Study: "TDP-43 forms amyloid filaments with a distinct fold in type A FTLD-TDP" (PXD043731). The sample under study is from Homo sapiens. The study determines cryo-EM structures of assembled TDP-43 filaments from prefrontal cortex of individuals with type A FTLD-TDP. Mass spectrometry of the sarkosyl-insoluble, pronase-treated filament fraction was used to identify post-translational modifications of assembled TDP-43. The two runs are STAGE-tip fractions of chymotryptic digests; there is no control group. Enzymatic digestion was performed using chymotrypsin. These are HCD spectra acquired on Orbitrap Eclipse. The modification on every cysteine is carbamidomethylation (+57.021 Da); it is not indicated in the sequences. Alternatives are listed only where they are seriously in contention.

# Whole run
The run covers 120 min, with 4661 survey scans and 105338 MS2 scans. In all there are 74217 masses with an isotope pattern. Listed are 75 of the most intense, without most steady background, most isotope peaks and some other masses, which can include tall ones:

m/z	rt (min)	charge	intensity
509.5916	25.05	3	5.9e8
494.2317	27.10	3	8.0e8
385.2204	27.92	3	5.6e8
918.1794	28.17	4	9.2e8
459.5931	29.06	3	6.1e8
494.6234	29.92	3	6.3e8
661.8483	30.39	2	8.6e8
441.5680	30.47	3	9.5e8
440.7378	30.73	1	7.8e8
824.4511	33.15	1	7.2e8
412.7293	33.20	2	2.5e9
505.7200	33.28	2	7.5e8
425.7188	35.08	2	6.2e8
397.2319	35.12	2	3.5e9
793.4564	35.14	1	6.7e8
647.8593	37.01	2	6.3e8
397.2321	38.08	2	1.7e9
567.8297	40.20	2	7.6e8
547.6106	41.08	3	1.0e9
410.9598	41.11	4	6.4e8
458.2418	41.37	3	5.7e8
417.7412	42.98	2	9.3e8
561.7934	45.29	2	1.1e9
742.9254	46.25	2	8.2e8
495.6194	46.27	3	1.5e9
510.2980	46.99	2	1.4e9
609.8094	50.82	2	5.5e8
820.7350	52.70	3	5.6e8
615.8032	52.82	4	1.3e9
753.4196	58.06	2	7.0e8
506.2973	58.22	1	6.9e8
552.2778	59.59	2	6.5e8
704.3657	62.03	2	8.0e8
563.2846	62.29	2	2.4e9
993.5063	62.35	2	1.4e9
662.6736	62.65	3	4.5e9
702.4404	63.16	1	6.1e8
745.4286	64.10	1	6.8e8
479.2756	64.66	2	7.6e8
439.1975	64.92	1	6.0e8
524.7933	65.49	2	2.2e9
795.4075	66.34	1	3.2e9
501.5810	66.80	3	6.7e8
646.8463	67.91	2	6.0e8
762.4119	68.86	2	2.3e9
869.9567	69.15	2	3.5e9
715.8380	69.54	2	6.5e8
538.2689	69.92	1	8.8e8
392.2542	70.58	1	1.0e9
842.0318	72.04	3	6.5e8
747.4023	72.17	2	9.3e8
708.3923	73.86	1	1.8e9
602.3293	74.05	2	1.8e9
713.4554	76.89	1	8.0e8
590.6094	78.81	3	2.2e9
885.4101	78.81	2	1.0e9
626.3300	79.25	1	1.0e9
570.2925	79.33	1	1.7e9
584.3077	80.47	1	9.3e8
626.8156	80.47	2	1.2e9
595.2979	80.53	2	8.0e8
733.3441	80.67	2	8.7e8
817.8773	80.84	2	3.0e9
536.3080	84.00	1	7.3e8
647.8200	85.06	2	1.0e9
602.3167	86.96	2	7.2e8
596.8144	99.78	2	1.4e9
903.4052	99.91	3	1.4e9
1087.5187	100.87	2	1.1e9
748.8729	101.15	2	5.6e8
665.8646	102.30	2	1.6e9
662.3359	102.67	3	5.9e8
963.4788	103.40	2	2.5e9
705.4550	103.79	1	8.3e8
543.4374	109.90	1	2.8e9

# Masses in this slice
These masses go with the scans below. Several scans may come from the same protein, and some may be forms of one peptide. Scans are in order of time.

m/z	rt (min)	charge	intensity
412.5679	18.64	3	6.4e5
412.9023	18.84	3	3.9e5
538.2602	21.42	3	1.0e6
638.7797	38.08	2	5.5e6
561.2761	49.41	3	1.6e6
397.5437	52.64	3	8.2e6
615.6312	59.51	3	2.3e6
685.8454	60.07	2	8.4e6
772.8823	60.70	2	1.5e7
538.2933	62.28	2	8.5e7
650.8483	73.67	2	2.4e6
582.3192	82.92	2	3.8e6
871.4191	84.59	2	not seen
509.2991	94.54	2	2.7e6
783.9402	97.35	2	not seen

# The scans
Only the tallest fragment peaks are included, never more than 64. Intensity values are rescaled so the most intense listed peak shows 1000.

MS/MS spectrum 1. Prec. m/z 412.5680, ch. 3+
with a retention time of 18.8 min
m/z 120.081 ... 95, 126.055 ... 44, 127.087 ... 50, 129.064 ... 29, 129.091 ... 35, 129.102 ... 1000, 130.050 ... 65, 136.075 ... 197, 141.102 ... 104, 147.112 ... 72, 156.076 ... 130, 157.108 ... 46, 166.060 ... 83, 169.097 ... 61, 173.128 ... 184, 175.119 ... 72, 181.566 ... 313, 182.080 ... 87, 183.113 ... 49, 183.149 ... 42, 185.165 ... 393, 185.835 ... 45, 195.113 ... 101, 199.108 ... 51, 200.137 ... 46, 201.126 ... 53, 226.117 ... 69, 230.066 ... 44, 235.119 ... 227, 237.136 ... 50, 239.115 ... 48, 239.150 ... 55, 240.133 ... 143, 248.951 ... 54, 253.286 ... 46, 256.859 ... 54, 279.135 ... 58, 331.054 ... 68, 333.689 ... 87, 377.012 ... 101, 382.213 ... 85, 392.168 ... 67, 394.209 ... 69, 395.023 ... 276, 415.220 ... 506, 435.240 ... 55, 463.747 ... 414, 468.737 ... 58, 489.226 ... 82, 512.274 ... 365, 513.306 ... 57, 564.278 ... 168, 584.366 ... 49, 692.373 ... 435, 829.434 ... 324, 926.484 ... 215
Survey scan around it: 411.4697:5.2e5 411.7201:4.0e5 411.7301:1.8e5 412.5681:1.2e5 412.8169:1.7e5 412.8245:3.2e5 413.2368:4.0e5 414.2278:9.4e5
Candidate: VLPPHKERPY (0.99)
Source protein: Kinase non-catalytic C-lobe domain-containing protein 1 (KNDC1, Q76NI1)
Annotation:
136.075,imm(Y)
182.080,y1
185.165,a2
195.113,internal PP
235.119,internal PH
279.135,y2
415.220,y6²⁺
435.240,y3
463.747,y7²⁺
512.274,y8²⁺
564.278,y4
692.373,y5
829.434,y6
926.484,y7

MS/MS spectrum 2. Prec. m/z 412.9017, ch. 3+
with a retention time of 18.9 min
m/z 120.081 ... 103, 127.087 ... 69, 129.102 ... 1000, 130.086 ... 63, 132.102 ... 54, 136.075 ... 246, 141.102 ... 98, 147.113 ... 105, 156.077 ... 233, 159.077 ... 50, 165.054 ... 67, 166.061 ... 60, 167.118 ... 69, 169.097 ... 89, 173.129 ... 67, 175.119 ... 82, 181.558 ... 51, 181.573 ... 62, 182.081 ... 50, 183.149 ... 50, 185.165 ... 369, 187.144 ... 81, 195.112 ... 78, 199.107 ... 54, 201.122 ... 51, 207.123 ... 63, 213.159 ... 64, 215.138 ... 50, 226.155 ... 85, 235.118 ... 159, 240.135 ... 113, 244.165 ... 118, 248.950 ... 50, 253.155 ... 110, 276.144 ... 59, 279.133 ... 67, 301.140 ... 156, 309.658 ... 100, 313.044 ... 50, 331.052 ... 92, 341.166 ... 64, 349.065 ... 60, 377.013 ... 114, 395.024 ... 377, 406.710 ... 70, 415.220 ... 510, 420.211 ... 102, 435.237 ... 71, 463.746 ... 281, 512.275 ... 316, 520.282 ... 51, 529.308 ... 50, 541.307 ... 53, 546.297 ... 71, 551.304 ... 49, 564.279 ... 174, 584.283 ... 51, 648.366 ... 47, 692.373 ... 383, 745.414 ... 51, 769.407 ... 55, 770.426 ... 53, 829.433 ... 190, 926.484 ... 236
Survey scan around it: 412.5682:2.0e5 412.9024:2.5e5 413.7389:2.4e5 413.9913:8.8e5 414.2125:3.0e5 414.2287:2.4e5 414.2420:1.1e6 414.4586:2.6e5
Candidate: VLPPHKERPY picked at isotope +1 (0.99)
Source protein: Kinase non-catalytic C-lobe domain-containing protein 1 (KNDC1, Q76NI1)
Annotation:
136.075,imm(Y)
182.081,y1
185.165,a2
213.159,b2
279.133,y2
406.710,y6-NH3²⁺
415.220,y6²⁺
435.237,y3
463.746,y7²⁺
512.275,y8²⁺
551.304,internal HKER
564.279,y4
692.373,y5
745.414,internal PPHKER
829.433,y6
926.484,y7

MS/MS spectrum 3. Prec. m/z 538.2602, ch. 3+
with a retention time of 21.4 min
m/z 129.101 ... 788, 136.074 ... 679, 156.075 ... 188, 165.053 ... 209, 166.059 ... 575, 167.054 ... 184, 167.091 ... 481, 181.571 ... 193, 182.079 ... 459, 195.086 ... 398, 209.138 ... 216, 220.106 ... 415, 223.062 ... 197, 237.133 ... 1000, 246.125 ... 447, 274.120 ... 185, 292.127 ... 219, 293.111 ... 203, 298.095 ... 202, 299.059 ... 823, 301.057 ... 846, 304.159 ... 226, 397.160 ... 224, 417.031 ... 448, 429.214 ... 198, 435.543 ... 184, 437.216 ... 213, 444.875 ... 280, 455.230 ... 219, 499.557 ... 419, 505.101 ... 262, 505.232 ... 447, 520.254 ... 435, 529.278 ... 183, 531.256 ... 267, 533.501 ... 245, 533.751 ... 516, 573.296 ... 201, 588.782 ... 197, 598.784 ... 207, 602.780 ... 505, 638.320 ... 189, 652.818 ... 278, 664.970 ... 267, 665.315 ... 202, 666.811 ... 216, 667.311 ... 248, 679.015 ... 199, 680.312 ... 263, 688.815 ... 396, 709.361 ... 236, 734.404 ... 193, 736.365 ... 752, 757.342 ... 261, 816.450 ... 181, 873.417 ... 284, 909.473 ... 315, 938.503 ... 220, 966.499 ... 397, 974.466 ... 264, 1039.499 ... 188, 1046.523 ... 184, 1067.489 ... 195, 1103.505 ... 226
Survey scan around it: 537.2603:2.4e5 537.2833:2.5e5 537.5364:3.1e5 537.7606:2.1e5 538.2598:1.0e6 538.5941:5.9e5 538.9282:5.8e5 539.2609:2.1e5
Candidate: VHCIETHGRNVQY (0.99)
Source protein: Inositol 1,4,5-trisphosphate-gated calcium channel ITPR1 (ITPR1, Q14643)
Annotation:
136.074,imm(Y)
182.079,y1
209.138,a2
237.133,b2
292.127,y2-H2O
293.111,y2-NH3
397.160,b3
437.216,y7²⁺
505.232,y4-H2O
602.780,b10²⁺
680.312,y11-NH3²⁺
688.815,y11²⁺
736.365,y6
757.342,y12²⁺
873.417,y7
974.466,y8
1103.505,y9

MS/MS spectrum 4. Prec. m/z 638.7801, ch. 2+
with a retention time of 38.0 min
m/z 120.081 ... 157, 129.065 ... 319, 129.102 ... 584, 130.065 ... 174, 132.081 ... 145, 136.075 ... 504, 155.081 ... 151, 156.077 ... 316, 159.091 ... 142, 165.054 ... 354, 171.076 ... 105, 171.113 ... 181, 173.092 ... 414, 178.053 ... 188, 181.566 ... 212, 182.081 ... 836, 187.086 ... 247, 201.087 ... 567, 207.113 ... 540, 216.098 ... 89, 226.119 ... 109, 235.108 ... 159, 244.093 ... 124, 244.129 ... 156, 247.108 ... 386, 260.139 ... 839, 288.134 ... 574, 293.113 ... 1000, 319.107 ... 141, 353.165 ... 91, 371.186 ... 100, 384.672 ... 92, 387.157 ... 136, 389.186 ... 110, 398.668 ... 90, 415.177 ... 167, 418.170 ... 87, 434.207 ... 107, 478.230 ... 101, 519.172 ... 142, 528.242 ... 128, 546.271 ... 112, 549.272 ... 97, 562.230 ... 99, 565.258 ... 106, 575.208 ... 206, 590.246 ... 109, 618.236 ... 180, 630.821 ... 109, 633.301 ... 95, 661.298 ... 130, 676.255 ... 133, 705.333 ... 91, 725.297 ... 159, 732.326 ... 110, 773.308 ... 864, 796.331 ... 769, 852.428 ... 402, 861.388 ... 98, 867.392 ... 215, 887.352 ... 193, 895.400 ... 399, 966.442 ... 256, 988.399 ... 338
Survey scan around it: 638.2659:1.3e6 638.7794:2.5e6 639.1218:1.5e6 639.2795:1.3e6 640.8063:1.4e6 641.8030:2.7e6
Candidate: SFDKSCAVAEY (0.99)
Source protein: Haptoglobin (HP, P00738) (or a close relative)
Annotation:
120.081,imm(F)
136.075,imm(Y)
182.081,y1
207.113,a2
235.108,b2
293.113,y2-H2O
319.107,internal SCA
398.668,b7²⁺
478.230,b4
565.258,b5
725.297,b6
796.331,b7
895.400,b8
966.442,b9

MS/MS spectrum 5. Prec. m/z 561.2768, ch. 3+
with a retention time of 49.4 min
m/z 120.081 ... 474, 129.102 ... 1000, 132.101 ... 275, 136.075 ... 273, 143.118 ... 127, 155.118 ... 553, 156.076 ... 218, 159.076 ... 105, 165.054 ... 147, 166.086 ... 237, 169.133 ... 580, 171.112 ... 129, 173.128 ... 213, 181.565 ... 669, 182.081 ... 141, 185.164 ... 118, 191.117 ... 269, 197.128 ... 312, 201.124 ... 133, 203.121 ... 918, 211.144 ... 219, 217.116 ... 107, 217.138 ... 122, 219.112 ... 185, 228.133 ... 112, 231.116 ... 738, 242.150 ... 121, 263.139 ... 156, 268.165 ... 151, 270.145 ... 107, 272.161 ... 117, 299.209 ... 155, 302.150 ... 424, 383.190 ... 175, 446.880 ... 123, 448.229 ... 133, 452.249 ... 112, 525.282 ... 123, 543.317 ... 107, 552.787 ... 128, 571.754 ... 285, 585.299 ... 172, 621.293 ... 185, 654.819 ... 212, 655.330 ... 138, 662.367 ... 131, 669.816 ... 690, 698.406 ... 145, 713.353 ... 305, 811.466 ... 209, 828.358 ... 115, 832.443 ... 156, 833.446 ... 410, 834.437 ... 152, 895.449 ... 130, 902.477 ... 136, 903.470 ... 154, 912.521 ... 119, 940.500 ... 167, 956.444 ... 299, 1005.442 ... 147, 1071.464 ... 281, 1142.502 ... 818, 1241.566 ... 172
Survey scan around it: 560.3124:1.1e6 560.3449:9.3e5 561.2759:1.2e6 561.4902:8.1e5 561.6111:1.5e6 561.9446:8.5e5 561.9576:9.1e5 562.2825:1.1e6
Candidate: VMLPVADQDQCIRH (0.99)
Source protein: Haptoglobin (HP, P00738)
Annotation:
156.076,y1
203.121,a2
231.116,b2
268.165,internal PVA
383.190,internal PVAD
446.880,y11³⁺
571.754,y9²⁺
585.299,y4
621.293,y10²⁺
669.816,y11²⁺
713.353,y5
956.444,y7
1071.464,y8
1142.502,y9
1241.566,y10

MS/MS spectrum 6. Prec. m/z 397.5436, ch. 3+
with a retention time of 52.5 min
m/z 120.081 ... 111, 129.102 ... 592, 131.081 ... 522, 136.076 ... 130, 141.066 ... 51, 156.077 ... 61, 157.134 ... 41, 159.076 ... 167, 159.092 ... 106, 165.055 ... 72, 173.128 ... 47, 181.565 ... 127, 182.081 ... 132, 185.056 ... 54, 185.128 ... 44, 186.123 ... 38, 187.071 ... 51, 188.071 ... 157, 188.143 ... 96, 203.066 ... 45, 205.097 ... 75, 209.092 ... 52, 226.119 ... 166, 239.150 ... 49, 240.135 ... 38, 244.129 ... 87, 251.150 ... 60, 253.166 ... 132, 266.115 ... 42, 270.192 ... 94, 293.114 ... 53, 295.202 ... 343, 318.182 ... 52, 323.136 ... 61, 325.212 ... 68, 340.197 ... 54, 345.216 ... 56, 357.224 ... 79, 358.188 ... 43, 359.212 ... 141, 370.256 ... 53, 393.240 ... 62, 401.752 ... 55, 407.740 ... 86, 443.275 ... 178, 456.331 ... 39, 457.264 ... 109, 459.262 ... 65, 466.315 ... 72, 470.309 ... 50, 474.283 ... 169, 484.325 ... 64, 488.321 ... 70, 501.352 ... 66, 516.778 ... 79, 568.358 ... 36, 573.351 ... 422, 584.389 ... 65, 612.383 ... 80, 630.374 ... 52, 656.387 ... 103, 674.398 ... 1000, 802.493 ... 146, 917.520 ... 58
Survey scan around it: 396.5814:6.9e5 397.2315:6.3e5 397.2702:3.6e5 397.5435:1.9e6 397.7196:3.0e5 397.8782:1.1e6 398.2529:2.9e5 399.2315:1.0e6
Candidate: SADDKTVRLW (0.99)
Source protein: Serine-threonine kinase receptor-associated protein (STRAP, Q9Y3F4)
Annotation:
131.081,a2
141.066,b2-H2O
159.076,b2
159.092,imm(W)
187.071,internal AD
205.097,y1
244.129,internal DK
270.192,internal RL
318.182,y2
357.224,internal TVR
393.240,y6-NH3²⁺
401.752,y6²⁺
459.262,y7²⁺
470.309,internal TVRL
474.283,y3
516.778,y8²⁺
573.351,y4
656.387,y5-H2O
674.398,y5
802.493,y6
917.520,y7

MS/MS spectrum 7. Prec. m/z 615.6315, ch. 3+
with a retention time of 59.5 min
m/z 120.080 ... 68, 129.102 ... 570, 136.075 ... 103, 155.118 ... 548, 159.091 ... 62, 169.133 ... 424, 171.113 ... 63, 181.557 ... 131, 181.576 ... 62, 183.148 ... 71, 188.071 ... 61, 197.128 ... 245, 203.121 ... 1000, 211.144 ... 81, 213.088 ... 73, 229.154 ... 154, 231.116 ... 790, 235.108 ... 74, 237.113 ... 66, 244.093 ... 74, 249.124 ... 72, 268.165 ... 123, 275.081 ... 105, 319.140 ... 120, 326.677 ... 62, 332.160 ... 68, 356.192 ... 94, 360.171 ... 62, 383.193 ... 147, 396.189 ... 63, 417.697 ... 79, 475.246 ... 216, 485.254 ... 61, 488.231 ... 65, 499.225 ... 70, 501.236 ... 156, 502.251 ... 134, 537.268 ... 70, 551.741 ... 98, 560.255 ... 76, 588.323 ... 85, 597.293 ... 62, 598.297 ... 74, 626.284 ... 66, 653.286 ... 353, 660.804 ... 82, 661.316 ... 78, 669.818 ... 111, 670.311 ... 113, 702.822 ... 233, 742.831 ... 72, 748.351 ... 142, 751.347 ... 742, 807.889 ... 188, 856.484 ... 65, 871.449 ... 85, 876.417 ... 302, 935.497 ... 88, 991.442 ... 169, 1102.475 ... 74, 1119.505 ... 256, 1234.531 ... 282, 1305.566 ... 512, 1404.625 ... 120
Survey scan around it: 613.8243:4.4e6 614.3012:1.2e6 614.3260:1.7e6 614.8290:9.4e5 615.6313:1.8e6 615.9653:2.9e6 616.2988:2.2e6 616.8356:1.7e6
Compared with scan 5, the neutral mass is about 163.06 Da heavier. Shared peaks include that scan's b2. Shifted by that mass: scan 5's y1 to 319.140 (y2 here), y4 to 748.351 (y5 here), y5 to 876.417 (y6 here), y7 to 1119.505 (y8 here), y8 to 1234.531 (y9 here).
Candidate: VMLPVADQDQCIRHY (0.99)
Source protein: Haptoglobin (HP, P00738)
Annotation:
136.075,imm(Y)
169.133,internal PV-CO
171.113,internal VA
183.148,internal LP-CO
197.128,internal PV
203.121,a2
211.144,internal LP
231.116,b2
244.093,internal DQ
268.165,internal PVA
319.140,y2
383.193,internal PVAD
475.246,y3
501.236,y12³⁺
551.741,y8-NH3²⁺
560.255,y8²⁺
588.323,y4
653.286,y10²⁺
702.822,y11²⁺
742.831,y12-NH3²⁺
748.351,y5
751.347,y12²⁺
807.889,y13²⁺
876.417,y6
991.442,y7
1102.475,y8-NH3
1119.505,y8
1234.531,y9
1305.566,y10
1404.625,y11

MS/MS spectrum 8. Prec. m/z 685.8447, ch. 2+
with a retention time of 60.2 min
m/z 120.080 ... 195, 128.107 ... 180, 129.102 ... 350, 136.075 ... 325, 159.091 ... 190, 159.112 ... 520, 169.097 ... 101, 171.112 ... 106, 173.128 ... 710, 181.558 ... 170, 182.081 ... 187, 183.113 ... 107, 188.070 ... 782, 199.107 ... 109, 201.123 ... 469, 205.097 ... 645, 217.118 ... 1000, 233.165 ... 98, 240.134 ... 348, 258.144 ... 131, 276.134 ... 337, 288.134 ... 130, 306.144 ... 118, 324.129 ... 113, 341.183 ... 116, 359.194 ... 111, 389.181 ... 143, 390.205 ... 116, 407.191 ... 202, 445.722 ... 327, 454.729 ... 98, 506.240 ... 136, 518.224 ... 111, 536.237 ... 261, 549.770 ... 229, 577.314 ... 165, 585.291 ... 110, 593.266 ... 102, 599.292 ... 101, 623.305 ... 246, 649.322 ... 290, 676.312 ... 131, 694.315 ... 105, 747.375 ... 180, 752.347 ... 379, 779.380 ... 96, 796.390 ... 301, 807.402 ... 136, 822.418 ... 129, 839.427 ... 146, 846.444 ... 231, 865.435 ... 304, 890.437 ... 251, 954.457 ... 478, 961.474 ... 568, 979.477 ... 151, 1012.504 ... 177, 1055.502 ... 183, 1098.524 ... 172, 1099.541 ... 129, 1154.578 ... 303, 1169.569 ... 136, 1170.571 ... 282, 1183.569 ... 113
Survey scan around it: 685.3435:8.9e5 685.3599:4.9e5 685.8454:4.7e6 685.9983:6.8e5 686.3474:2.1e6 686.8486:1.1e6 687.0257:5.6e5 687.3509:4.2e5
Candidate: VTGTFIEKYDPT (0.99)
Source protein: Ras-related protein Rap-2a (RAP2A, P10114) (or a close relative)
Annotation:
120.080,imm(F)
136.075,imm(Y)
173.128,a2
183.113,b2-H2O
199.107,y2-H2O
201.123,b2
217.118,y2
240.134,b3-H2O
258.144,b3
288.134,internal GTF-H2O
306.144,internal GTF
341.183,b4-H2O
359.194,b4
390.205,internal FIE
407.191,internal KYD
536.237,internal EKYD
623.305,y5
752.347,y6
865.435,y7
1012.504,y8
1154.578,b10
1170.571,y10

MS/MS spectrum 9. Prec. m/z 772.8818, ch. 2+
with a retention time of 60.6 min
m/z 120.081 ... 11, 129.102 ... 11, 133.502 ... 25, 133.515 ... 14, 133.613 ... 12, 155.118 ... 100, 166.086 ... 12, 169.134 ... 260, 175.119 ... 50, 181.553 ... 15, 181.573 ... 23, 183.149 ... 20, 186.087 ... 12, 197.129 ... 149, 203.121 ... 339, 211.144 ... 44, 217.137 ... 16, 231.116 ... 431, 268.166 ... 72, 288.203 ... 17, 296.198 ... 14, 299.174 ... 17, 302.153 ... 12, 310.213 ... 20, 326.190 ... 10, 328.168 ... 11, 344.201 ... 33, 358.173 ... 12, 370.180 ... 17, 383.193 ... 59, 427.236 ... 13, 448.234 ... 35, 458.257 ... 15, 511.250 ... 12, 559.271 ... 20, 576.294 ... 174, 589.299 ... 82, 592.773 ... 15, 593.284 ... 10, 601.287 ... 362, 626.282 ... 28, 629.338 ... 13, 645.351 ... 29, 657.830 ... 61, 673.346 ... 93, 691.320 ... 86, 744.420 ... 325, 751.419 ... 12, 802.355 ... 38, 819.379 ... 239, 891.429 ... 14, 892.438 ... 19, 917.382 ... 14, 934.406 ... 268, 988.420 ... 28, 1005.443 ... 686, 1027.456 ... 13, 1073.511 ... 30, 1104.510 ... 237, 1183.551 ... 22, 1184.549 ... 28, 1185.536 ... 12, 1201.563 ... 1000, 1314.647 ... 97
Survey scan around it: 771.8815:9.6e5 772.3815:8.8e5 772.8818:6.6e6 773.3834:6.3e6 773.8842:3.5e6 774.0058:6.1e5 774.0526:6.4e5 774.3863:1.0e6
Compared with scan 5, this peptide measures about 137.06 Da lighter. Recurring here: that scan's b2. Shifted by that mass: that scan's y4 to 448.234 (y3 here), y5 to 576.294 (y4 here), y7 to 819.379 (y6 here), y8 to 934.406 (y7 here), y9 to 1005.443 (y8 here).
Candidate: VMLPVADQDQCIR (0.99)
Source protein: Haptoglobin (HP, P00738)
Annotation:
169.134,internal PV-CO
175.119,y1
183.149,internal LP-CO
197.129,internal PV
203.121,a2
211.144,internal LP
231.116,b2
268.166,internal PVA
288.203,y2
310.213,internal LPV
326.190,b3-H2O
344.201,b3
383.193,internal PVAD
448.234,y3
511.250,internal PVADQ
559.271,y4-NH3
576.294,y4
592.773,y10-NH3²⁺
601.287,y10²⁺
626.282,internal PVADQD
657.830,y11²⁺
691.320,y5
802.355,y6-NH3
819.379,y6
917.382,y7-NH3
934.406,y7
988.420,y8-NH3
1005.443,y8
1104.510,y9
1183.551,y10-H2O
1184.549,y10-H2O iso1
1201.563,y10
1314.647,y11

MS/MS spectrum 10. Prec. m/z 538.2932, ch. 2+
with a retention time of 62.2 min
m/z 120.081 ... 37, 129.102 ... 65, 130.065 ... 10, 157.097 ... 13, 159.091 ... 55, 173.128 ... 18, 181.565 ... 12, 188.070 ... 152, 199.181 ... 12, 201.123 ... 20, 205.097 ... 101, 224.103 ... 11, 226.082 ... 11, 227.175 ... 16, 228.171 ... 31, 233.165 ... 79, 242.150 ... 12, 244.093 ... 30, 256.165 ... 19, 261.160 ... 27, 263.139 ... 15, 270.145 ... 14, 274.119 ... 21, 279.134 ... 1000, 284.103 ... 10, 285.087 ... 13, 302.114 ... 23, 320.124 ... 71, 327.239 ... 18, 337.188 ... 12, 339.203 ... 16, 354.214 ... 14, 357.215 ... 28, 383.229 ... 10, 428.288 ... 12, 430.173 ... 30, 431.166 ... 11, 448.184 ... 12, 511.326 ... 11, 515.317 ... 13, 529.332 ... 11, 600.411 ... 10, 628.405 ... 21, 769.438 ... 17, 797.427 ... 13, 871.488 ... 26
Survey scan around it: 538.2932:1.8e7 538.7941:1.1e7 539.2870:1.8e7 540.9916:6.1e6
Candidate: VKVTSIQDW (0.99)
Source protein: Haptoglobin (HP, P00738)
Annotation:
159.091,imm(W)
205.097,y1
228.171,b2
302.114,y2-H2O
320.124,y2
327.239,b3
428.288,b4
430.173,y3-H2O
448.184,y3
515.317,b5
600.411,a6
628.405,b6
871.488,b8

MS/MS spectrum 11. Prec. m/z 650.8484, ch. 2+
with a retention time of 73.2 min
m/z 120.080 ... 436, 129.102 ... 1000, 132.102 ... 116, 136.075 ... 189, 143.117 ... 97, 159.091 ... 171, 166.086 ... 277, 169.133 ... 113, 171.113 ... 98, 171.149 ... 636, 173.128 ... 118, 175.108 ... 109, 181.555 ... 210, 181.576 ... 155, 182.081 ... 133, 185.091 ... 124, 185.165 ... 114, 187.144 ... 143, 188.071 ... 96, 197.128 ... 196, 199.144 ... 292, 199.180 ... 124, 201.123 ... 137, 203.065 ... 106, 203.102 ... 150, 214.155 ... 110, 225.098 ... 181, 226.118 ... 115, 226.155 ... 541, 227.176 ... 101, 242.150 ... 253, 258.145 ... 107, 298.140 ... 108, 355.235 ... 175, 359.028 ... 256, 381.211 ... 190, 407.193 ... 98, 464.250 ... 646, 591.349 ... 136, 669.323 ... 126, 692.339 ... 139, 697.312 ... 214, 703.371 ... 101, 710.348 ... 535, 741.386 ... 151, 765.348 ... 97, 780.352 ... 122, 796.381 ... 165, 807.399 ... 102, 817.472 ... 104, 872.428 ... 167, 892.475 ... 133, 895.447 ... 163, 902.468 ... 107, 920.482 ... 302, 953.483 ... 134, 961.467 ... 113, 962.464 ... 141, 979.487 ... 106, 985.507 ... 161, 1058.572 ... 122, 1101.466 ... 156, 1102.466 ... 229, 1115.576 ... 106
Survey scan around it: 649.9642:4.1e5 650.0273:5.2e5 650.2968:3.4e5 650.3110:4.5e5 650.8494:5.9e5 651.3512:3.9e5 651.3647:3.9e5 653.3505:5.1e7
Candidate: HSAVSLDPIKSF (0.90)
Source protein: Serine-threonine kinase receptor-associated protein (STRAP, Q9Y3F4)
Annotation:
120.080,imm(F)
166.086,y1
225.098,b2
258.145,internal SAV
381.211,y3
591.349,y5
692.339,b7-H2O
710.348,b7
807.399,b8
902.468,b9-H2O
920.482,b9

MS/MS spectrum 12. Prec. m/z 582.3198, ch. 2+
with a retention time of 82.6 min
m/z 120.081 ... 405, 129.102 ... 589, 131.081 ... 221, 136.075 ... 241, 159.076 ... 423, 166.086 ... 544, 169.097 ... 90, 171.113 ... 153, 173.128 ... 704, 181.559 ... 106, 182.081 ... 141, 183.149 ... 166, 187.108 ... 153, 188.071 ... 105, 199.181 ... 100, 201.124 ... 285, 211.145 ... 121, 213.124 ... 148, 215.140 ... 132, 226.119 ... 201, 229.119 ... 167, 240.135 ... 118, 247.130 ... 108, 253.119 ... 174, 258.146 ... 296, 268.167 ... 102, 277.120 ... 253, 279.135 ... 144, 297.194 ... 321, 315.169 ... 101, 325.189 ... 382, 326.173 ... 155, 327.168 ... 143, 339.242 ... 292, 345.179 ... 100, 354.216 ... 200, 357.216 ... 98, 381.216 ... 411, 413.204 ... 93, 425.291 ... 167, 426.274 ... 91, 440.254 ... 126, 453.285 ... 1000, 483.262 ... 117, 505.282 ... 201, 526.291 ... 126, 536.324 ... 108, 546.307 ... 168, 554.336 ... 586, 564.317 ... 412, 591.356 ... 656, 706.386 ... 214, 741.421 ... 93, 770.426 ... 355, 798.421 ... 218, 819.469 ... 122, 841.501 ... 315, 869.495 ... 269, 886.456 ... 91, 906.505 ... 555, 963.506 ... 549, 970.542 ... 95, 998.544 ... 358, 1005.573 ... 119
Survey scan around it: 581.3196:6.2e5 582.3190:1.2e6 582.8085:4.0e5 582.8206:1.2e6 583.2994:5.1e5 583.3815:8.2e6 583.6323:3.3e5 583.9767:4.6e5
Relative to scan 11, this peptide measures about 137.06 Da lighter. Recurring here: scan 11's y1, y3 and y5.
Candidate: SAVSLDPIKSF (0.99)
Source protein: Serine-threonine kinase receptor-associated protein (STRAP, Q9Y3F4)
Annotation:
120.081,imm(F)
131.081,a2
159.076,b2
166.086,y1
240.135,b3-H2O
253.119,y2
258.146,b3
326.173,internal LDP
327.168,b4-H2O
339.242,internal PIK
345.179,b4
381.216,y3
413.204,internal SLDP
426.274,internal PIKS
440.254,b5-H2O
591.356,y5
706.386,y6
819.469,y7
906.505,y8
998.544,b10
1005.573,y9

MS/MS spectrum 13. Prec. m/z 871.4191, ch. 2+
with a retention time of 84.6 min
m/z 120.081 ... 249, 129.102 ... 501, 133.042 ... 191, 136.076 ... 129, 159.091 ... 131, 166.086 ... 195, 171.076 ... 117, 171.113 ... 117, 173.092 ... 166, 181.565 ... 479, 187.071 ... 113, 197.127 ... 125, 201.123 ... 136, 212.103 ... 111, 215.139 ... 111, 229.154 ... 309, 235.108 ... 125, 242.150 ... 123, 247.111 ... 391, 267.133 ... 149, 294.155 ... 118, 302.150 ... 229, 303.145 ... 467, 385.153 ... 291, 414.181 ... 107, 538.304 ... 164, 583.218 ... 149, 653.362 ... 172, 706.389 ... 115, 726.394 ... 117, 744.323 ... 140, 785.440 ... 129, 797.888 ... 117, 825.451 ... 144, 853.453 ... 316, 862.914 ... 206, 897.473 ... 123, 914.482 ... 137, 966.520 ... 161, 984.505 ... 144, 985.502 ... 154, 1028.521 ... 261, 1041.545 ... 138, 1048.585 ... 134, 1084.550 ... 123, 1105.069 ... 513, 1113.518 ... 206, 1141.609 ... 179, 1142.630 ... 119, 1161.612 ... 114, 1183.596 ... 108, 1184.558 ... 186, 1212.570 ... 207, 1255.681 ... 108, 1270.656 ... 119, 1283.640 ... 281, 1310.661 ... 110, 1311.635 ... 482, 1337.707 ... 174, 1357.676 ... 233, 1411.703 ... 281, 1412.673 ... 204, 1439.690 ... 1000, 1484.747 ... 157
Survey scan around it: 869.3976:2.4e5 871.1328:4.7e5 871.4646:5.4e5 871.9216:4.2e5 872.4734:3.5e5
Candidate: (pyro)-QLCSEINERVVQHF (0.99)
Source protein: Inositol 1,4,5-trisphosphate-gated calcium channel ITPR1 (ITPR1, Q14643)
Annotation:
120.081,imm(F)
133.042,imm(C(cam))
166.086,y1
197.127,a2
303.145,y2
385.153,b3
414.181,y3-NH3
583.218,b5-H2O
785.440,y6
862.914,p-NH3²⁺
914.482,y7
1028.521,y8
1141.609,y9
1212.570,b10
1270.656,y10
1283.640,a11
1311.635,b11
1357.676,y11
1411.703,a12
1439.690,b12

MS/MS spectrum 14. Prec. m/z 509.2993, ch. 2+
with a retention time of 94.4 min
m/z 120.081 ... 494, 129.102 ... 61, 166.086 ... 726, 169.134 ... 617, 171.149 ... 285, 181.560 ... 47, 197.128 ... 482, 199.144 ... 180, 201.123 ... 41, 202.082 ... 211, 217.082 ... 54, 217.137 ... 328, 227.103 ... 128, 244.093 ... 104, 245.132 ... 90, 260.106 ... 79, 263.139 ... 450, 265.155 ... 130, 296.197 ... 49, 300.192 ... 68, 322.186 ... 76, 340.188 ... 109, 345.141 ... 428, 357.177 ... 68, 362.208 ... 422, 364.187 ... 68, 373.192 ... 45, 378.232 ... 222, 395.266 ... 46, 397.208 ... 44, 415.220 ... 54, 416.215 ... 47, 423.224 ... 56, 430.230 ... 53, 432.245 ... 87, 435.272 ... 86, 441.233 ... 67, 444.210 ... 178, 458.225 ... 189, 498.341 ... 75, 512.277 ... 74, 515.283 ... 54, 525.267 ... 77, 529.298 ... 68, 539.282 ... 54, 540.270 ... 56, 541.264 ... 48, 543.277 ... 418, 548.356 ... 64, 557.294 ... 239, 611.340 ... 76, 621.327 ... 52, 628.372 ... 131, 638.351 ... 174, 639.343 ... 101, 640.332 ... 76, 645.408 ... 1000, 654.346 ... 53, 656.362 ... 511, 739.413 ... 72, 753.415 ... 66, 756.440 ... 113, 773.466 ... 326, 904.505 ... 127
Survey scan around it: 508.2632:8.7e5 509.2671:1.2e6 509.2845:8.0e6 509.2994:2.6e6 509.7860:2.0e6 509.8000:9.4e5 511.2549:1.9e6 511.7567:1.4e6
Candidate: IMQPILRF (0.99)
Source protein: Inositol 1,4,5-trisphosphate-gated calcium channel ITPR1 (ITPR1, Q14643) (or a close relative)
Annotation:
120.081,imm(F)
166.086,y1
217.137,a2
245.132,b2
322.186,y2
373.192,b3
435.272,y3
548.356,y4
645.408,y5
756.440,y6-NH3
773.466,y6
904.505,y7
Likely interfering peptide: VVTDQIPVF/2 at m/z 509.28, with b2 199.144, y2 265.155, b3 300.192, y3 362.208, b4 415.220, b5 543.277, b6 656.362, b7 753.415

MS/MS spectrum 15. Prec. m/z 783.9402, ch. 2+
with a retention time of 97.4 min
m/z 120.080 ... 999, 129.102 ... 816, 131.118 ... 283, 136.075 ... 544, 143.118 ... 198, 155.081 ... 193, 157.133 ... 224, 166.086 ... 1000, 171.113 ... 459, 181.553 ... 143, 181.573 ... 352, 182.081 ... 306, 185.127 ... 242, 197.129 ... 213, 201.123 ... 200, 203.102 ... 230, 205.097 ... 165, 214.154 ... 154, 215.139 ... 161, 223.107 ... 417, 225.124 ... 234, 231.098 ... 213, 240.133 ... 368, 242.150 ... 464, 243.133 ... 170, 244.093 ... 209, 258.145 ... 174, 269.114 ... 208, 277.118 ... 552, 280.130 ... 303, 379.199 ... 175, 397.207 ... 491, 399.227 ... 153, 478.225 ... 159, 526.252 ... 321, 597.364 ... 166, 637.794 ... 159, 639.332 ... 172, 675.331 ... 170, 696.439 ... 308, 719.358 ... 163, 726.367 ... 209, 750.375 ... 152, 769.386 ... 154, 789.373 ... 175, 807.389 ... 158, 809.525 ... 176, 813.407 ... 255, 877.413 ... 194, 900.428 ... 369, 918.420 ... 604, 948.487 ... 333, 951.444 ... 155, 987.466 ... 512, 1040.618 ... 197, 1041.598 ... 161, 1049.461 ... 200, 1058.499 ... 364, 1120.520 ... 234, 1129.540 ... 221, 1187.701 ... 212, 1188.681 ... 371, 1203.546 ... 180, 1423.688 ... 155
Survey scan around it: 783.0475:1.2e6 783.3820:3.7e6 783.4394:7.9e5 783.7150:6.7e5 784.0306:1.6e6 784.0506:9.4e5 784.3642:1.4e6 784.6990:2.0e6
Candidate: IKQNIVISSGFVGGF picked at isotope +1 (0.99)
Source protein: FUN14 domain-containing protein 1 (FUNDC1, Q8IVP5)
Annotation:
120.080,imm(F)
166.086,y1
205.097,y2-H2O
223.107,y2
280.130,y3
379.199,y4
597.364,b5
696.439,b6
809.525,b7
1040.618,b10
1187.701,b11

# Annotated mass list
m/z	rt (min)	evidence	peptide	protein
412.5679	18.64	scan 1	VLPPHKERPY	KNDC1
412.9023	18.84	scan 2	VLPPHKERPY picked at isotope +1	KNDC1
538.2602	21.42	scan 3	VHCIETHGRNVQY	ITPR1
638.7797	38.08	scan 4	SFDKSCAVAEY	HP (or a close relative)
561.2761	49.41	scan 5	VMLPVADQDQCIRH	HP
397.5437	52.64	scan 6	SADDKTVRLW	STRAP
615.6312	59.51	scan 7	VMLPVADQDQCIRHY	HP
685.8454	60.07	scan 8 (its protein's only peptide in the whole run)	VTGTFIEKYDPT	RAP2A (or a close relative) (rests on one peptide)
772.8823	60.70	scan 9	VMLPVADQDQCIR	HP
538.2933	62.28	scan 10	VKVTSIQDW	HP
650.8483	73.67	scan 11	HSAVSLDPIKSF	STRAP
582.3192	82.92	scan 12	SAVSLDPIKSF	STRAP
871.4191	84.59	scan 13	(pyro)-QLCSEINERVVQHF	ITPR1
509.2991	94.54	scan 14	IMQPILRF	ITPR1 (or a close relative)
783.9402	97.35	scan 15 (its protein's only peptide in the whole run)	IKQNIVISSGFVGGF picked at isotope +1	FUNDC1 (rests on one peptide)

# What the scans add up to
- Scans 3, 13 and 14: 3 peptides of Inositol 1,4,5-trisphosphate-gated calcium channel ITPR1 (ITPR1, Q14643). These scans cover residues 1292-1318 and 1973-1980 of its 2758 residues. 1 of the peptides could also come from a close relative.
- Scans 4, 5, 7, 9 and 10: 5 peptides of Haptoglobin (HP, P00738). These scans cover residues 299-313, 376-386 and 390-398 of its 406 residues. 1 of the peptides could also come from a close relative.
- Scans 6, 11 and 12: 3 peptides of Serine-threonine kinase receptor-associated protein (STRAP, Q9Y3F4). These scans cover residues 160-169 and 209-220 of its 350 residues.